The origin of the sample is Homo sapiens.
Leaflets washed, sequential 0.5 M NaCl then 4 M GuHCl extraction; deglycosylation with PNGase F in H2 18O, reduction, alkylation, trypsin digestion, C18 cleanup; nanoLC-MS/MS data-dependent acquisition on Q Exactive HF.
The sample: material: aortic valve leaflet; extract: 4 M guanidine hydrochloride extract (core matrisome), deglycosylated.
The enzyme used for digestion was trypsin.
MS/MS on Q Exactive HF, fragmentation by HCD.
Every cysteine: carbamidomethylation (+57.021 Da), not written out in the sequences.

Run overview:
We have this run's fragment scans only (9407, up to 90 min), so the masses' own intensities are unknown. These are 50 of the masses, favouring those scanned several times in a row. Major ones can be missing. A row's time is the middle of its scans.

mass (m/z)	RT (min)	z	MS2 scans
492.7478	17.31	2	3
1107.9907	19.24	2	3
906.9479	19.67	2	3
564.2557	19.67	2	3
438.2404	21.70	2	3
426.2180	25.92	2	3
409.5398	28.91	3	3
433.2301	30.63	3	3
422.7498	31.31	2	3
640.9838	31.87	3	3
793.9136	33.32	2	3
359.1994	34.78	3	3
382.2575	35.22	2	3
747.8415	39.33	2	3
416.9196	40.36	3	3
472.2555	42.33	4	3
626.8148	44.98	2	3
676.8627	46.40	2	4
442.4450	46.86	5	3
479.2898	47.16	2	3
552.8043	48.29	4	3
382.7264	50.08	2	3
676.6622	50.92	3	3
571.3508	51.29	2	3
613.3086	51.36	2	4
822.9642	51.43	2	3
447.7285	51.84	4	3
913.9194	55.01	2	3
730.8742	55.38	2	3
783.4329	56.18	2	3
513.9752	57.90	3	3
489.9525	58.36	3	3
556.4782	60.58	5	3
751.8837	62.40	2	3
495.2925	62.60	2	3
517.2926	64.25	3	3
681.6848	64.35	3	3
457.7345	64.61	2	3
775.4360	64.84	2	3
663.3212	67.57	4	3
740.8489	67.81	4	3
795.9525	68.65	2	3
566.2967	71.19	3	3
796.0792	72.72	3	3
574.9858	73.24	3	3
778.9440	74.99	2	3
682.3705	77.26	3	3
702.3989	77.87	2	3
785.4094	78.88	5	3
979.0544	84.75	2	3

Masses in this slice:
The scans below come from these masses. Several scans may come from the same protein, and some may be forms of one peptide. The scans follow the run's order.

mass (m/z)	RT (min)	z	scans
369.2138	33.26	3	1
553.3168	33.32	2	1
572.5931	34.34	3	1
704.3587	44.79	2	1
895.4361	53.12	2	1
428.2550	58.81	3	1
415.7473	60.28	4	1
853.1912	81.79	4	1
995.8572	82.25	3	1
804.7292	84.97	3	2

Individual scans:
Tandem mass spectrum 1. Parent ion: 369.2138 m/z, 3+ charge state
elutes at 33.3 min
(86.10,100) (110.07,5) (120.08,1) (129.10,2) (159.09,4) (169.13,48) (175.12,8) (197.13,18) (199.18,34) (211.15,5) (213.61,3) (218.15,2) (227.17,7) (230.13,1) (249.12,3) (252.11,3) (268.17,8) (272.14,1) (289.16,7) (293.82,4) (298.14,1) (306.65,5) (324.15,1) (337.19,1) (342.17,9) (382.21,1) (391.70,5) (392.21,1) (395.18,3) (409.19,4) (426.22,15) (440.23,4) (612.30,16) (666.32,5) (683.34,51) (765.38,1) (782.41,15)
Putative IDs:
1) ILPVAWHNR, 0.99
From: Lactadherin (MFGE8, Q08431)
Marked peaks:
| m/z | ion |
|---|---|
| 86.10 | L/I immonium |
| 110.07 | H immonium |
| 159.09 | W immonium |
| 169.13 | internal PV-CO |
| 175.12 | y1+ |
| 197.13 | internal PV |
| 199.18 | a2+ |
| 211.15 | internal LP |
| 213.61 | y3++ |
| 227.17 | b2+ |
| 252.11 | internal HN |
| 268.17 | internal PVA |
| 272.14 | y2-NH3+ |
| 289.16 | y2+ |
| 293.82 | y7+++ |
| 298.14 | y4-NH3++ |
| 306.65 | y4++ |
| 324.15 | internal WH |
| 342.17 | y5++ |
| 391.70 | y6++ |
| 395.18 | internal AWH |
| 409.19 | y3-NH3+ |
| 426.22 | y3+ |
| 440.23 | y7++ |
| 612.30 | y4+ |
| 666.32 | y5-NH3+ |
| 683.34 | y5+ |
| 765.38 | y6-NH3+ |
| 782.41 | y6+ |

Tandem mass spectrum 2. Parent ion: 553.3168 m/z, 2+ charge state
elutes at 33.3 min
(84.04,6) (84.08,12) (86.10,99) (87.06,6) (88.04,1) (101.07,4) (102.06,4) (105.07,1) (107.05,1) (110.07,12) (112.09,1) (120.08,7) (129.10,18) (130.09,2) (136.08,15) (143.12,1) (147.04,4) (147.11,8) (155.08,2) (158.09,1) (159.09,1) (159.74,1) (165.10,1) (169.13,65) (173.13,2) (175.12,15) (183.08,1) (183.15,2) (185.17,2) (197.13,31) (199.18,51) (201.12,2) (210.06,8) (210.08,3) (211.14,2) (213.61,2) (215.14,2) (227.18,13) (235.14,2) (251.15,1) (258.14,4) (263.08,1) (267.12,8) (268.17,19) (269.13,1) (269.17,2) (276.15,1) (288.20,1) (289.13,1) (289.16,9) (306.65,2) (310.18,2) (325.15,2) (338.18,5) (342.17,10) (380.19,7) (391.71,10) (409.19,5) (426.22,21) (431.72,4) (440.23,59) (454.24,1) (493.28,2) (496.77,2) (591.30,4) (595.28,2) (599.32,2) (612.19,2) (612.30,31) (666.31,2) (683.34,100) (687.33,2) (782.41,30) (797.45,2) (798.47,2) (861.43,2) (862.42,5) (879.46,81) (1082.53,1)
Same neutral mass as scan 1, in a different charge state and at about the same time. The peaks in common include that scan's y3+, y4+, y4++, y5+, y5++, y6+, y6++ and y7++.
Putative IDs:
1) ILPVAWHNR, 0.99
From: Lactadherin (MFGE8, Q08431)
Marked peaks:
| m/z | ion |
|---|---|
| 86.10 | L/I immonium |
| 87.06 | N immonium |
| 110.07 | H immonium |
| 112.09 | R-NH3 immonium |
| 158.09 | y1-NH3+ |
| 159.09 | W immonium |
| 169.13 | internal PV-CO |
| 175.12 | y1+ |
| 183.15 | internal LP-CO |
| 197.13 | internal PV |
| 199.18 | a2+ |
| 211.14 | internal LP |
| 227.18 | b2+ |
| 268.17 | internal PVA |
| 289.16 | y2+ |
| 306.65 | y4++ |
| 342.17 | y5++ |
| 391.71 | y6++ |
| 409.19 | y3-NH3+ |
| 426.22 | y3+ |
| 431.72 | y7-NH3++ |
| 440.23 | y7++ |
| 454.24 | internal PVAW |
| 496.77 | y8++ |
| 591.30 | internal PVAWH |
| 595.28 | y4-NH3+ |
| 612.30 | y4+ |
| 666.31 | y5-NH3+ |
| 683.34 | y5+ |
| 782.41 | y6+ |
| 862.42 | y7-NH3+ |
| 879.46 | y7+ |

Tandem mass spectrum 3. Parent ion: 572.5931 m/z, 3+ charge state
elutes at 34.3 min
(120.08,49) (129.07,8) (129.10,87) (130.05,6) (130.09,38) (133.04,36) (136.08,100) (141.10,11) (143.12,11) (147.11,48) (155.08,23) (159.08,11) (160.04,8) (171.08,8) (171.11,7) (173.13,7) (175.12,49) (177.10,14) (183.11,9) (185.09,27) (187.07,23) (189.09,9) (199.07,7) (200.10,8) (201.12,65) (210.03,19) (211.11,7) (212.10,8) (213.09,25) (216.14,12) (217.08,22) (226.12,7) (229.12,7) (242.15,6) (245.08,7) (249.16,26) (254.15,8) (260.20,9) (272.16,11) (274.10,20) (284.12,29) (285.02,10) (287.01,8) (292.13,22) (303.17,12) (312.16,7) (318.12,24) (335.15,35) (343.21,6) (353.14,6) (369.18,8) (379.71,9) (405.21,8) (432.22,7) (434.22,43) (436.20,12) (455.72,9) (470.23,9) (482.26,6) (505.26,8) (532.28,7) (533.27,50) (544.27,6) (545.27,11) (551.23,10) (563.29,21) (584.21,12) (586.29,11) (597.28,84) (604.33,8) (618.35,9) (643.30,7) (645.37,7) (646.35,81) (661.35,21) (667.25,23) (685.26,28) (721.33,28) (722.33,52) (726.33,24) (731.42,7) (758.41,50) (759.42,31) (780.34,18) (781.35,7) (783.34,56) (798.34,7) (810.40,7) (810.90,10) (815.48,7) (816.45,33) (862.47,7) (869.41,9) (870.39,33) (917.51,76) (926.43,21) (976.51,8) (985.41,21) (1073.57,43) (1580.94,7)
Putative IDs:
1) LYQASPADSGEYVCR, 0.99
From: Basement membrane-specific heparan sulfate proteoglycan core protein (HSPG2, P98160)
Marked peaks:
| m/z | ion |
|---|---|
| 133.04 | C(cam) immonium |
| 136.08 | Y immonium |
| 175.12 | y1+ |
| 249.16 | a2+ |
| 274.10 | internal ADS |
| 284.12 | internal PAD |
| 318.12 | y2-NH3+ |
| 335.15 | y2+ |
| 405.21 | b3+ |
| 434.22 | y3+ |
| 545.27 | b5-H2O+ |
| 563.29 | b5+ |
| 597.28 | y4+ |
| 726.33 | y5+ |
| 783.34 | y6+ |
| 870.39 | y7+ |
| 985.41 | y8+ |

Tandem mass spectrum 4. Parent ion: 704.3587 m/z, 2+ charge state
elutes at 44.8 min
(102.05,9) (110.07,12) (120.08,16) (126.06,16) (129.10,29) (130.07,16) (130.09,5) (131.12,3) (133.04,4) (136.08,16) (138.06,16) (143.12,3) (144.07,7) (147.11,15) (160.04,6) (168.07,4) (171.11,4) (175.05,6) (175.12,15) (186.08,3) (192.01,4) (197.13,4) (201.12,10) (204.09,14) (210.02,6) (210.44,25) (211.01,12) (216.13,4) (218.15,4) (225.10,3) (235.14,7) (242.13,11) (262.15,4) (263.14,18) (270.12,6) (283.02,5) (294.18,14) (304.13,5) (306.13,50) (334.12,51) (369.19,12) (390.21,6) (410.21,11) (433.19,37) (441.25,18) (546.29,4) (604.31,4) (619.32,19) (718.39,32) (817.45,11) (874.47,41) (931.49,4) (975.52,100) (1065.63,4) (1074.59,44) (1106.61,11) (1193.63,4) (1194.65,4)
Putative IDs:
1) M[Oxidation]WVTGVVTQGASR, 0.98
From: Lactadherin (MFGE8, Q08431)
Marked peaks:
| m/z | ion |
|---|---|
| 175.12 | y1+ |
| 201.12 | internal VT |
| 262.15 | y2+ |
| 270.12 | b2-CH4SO+ |
| 306.13 | a2+ |
| 334.12 | b2+ |
| 369.19 | b3-CH4SO+ |
| 390.21 | y4+ |
| 433.19 | b3+ |
| 619.32 | y6+ |
| 718.39 | y7+ |
| 817.45 | y8+ |
| 874.47 | y9+ |
| 975.52 | y10+ |
| 1074.59 | y11+ |

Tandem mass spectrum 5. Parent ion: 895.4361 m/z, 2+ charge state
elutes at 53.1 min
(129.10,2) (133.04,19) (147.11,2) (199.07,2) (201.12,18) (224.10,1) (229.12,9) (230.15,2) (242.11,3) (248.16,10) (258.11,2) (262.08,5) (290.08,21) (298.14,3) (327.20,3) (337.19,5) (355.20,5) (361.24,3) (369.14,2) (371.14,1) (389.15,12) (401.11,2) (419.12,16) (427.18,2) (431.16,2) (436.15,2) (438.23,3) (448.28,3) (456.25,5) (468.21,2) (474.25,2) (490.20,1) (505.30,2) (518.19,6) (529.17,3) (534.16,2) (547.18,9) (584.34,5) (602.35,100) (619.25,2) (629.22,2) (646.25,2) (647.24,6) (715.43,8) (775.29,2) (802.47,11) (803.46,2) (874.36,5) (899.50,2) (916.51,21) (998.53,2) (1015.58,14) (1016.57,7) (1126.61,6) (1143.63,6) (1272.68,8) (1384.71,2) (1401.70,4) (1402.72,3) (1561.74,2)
Putative IDs:
1) DICEEQVNSLPGSITK, 0.99
From: Complement C3 (C3, P01024)
Marked peaks:
| m/z | ion |
|---|---|
| 129.10 | y1-H2O+ |
| 133.04 | C(cam) immonium |
| 147.11 | y1+ |
| 201.12 | a2+ |
| 224.10 | internal PGS-H2O |
| 229.12 | b2+ |
| 230.15 | y2-H2O+ |
| 242.11 | internal PGS |
| 248.16 | y2+ |
| 258.11 | internal EQ |
| 262.08 | internal CE-CO |
| 290.08 | internal CE |
| 355.20 | internal SLPG |
| 361.24 | y3+ |
| 371.14 | b3-H2O+ |
| 389.15 | b3+ |
| 401.11 | internal CEE-H2O |
| 419.12 | internal CEE |
| 448.28 | y4+ |
| 456.25 | internal PGSIT |
| 490.20 | a4+ |
| 505.30 | y5+ |
| 518.19 | b4+ |
| 547.18 | internal CEEQ |
| 584.34 | y6-H2O+ |
| 602.35 | y6+ |
| 629.22 | b5-H2O+ |
| 647.24 | b5+ |
| 715.43 | y7+ |
| 775.29 | b6+ |
| 802.47 | y8+ |
| 874.36 | b7+ |
| 899.50 | y9-NH3+ |
| 916.51 | y9+ |
| 998.53 | y10-NH3+ |
| 1015.58 | y10+ |
| 1126.61 | y11-NH3+ |
| 1143.63 | y11+ |
| 1272.68 | y12+ |
| 1384.71 | y13-NH3+ |
| 1401.70 | y13+ |
| 1561.74 | y14+ |

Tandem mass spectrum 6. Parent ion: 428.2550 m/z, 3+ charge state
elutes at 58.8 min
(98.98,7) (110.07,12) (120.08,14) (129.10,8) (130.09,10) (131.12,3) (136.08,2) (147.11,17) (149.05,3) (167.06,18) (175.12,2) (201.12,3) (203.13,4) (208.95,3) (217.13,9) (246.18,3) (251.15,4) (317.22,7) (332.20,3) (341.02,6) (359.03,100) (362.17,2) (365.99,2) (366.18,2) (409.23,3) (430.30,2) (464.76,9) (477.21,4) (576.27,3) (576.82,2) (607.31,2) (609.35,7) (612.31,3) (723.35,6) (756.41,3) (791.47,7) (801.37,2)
Putative IDs:
1) LQLHDVFIAVK, 0.99
From: Beta-1,3-N-acetylglucosaminyltransferase manic fringe (MFNG, O00587)
Marked peaks:
| m/z | ion |
|---|---|
| 110.07 | H immonium |
| 120.08 | F immonium |
| 129.10 | y1-H2O+ |
| 130.09 | y1-NH3+ |
| 147.11 | y1+ |
| 246.18 | y2+ |
| 317.22 | y3+ |
| 332.20 | internal FIA |
| 366.18 | internal LHD |
| 430.30 | y4+ |
| 464.76 | y8++ |
| 576.82 | y10-NH3++ |
| 791.47 | y7+ |

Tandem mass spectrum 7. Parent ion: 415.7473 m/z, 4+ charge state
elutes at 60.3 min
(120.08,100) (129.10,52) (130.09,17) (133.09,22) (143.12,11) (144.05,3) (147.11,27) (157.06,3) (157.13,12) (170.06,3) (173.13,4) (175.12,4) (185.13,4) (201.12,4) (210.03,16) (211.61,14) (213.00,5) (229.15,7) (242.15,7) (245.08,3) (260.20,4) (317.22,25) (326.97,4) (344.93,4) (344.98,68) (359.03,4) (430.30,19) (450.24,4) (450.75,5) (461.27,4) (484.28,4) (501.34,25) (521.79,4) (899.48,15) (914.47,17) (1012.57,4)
Putative IDs:
1) KLKDEGVELFAIGIK, 0.99
From: Collagen alpha-1(XII) chain (COL12A1, Q99715)
Marked peaks:
| m/z | ion |
|---|---|
| 120.08 | F immonium |
| 129.10 | y1-H2O+ |
| 130.09 | y1-NH3+ |
| 147.11 | y1+ |
| 157.13 | internal AI-CO |
| 185.13 | internal AI |
| 242.15 | internal AIG |
| 245.08 | internal DE |
| 260.20 | y2+ |
| 317.22 | y3+ |
| 430.30 | y4+ |
| 450.24 | b8++ |
| 501.34 | y5+ |
| 899.48 | b8+ |
| 1012.57 | b9+ |

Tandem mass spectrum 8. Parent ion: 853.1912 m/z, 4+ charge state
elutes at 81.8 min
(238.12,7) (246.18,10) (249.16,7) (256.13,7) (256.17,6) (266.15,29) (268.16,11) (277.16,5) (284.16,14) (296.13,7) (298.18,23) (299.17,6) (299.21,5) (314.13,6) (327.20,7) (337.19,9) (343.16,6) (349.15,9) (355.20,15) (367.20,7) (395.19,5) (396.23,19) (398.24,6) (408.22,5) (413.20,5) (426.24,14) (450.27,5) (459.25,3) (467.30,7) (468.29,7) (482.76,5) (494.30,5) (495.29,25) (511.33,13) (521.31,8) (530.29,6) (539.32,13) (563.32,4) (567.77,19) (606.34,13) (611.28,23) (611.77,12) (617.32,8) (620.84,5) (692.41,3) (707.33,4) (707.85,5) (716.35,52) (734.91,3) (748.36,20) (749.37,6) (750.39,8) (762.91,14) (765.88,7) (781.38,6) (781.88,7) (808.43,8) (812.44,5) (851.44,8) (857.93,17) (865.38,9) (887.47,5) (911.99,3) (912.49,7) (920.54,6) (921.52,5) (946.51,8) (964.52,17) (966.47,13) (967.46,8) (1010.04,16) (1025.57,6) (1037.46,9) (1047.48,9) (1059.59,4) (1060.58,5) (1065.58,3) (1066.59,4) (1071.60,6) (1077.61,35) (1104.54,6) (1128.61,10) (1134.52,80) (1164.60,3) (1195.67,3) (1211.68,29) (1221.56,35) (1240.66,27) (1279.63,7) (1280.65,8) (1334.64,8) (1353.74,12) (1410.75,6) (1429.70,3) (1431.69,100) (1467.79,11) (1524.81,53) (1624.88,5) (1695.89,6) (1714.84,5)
Putative IDs:
1) SQGLNLHTLLYLGGVEPSVPLSPATN[Deamidated]MSAHFR with an M+2 precursor, 0.85
2) SQGLNLHTLLYLGGVEPSVPLSPATNMSAHFR with an M+3 precursor, 0.05
From: Basement membrane-specific heparan sulfate proteoglycan core protein (HSPG2, P98160)
Marked peaks (best match):
| m/z | ion |
|---|---|
| 459.25 | y3+ |
| 482.76 | b9++ |
| 530.29 | y4+ |
| 617.32 | y5+ |
| 620.84 | b11++ |
| 748.36 | y6+ |
| 750.39 | b7+ |
| 851.44 | b8+ |
| 946.51 | b9-H2O+ |
| 964.52 | b9+ |
| 1059.59 | b10-H2O+ |
| 1060.58 | b10-NH3+ |
| 1077.61 | b10+ |
| 1240.66 | b11+ |
| 1353.74 | b12+ |
| 1429.70 | y13+ |
| 1467.79 | b14+ |
| 1695.89 | b16+ |

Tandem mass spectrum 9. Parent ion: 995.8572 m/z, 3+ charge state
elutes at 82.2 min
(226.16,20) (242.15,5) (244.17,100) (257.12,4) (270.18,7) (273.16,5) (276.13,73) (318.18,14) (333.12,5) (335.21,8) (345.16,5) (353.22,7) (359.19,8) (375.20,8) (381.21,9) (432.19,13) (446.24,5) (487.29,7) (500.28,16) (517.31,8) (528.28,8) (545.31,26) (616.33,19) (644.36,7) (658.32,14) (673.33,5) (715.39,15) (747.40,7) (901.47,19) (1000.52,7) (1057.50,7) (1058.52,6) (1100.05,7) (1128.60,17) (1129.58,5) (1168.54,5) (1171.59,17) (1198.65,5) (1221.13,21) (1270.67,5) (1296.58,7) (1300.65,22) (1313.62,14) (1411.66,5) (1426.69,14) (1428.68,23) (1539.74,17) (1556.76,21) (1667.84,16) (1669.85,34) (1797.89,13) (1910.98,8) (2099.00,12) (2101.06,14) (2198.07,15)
Putative IDs:
1) GLFQVVSGGMVLQLQQGDQVWVEKDPK, 0.99
From: Complement C1q subcomponent subunit A (C1QA, P02745)
Marked peaks:
| m/z | ion |
|---|---|
| 226.16 | y2-H2O+ |
| 242.15 | internal LQ |
| 244.17 | y2+ |
| 257.12 | internal QQ |
| 276.13 | internal FQ |
| 318.18 | b3+ |
| 333.12 | internal SGGM |
| 345.16 | internal GGMV |
| 359.19 | y3+ |
| 375.20 | internal FQV |
| 446.24 | b4+ |
| 487.29 | y4+ |
| 517.31 | a5+ |
| 528.28 | b5-NH3+ |
| 545.31 | b5+ |
| 616.33 | y5+ |
| 715.39 | y6+ |
| 901.47 | y7+ |
| 1058.52 | b11-NH3+ |
| 1128.60 | y9+ |
| 1171.59 | y21++ |
| 1221.13 | y22++ |
| 1270.67 | y23++ |
| 1300.65 | y11+ |
| 1411.66 | y12-NH3+ |
| 1539.74 | y13-NH3+ |
| 1556.76 | y13+ |
| 1669.85 | y14+ |
| 1797.89 | y15+ |
| 1910.98 | y16+ |

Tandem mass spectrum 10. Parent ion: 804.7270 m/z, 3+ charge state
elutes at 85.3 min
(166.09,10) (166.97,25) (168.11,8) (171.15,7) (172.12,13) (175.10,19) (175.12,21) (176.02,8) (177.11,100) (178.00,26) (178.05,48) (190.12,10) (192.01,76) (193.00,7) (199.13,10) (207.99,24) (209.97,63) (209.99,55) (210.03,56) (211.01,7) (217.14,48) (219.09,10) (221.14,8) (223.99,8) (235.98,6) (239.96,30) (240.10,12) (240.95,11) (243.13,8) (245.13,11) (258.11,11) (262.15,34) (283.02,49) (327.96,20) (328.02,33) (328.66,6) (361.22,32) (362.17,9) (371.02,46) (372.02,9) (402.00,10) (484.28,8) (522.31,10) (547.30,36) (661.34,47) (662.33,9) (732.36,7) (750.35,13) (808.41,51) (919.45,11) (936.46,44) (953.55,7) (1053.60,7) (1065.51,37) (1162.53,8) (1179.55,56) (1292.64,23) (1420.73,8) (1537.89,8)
Putative IDs: unidentified

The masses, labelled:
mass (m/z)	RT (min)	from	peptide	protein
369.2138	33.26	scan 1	ILPVAWHNR	MFGE8
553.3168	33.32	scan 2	ILPVAWHNR	MFGE8
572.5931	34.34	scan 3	LYQASPADSGEYVCR	HSPG2
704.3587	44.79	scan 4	M[Oxidation]WVTGVVTQGASR	MFGE8
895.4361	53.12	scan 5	DICEEQVNSLPGSITK	C3
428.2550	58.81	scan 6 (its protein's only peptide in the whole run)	LQLHDVFIAVK	MFNG (rests on one peptide)
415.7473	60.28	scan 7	KLKDEGVELFAIGIK	COL12A1
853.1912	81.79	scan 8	SQGLNLHTLLYLGGVEPSVPLSPATN[Deamidated]MSAHFR with an M+2 precursor	HSPG2
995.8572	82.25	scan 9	GLFQVVSGGMVLQLQQGDQVWVEKDPK	C1QA
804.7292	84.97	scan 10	unlabelled	-

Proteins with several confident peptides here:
- Scans 1, 2 and 4: 2 peptides of Lactadherin (MFGE8, Q08431). These scans cover residues 136-148 and 369-377 of its 387 residues.
- Scans 3 and 8: 2 peptides of Basement membrane-specific heparan sulfate proteoglycan core protein (HSPG2, P98160). These scans cover residues 2394-2408 and 4043-4074 of its 4391 residues.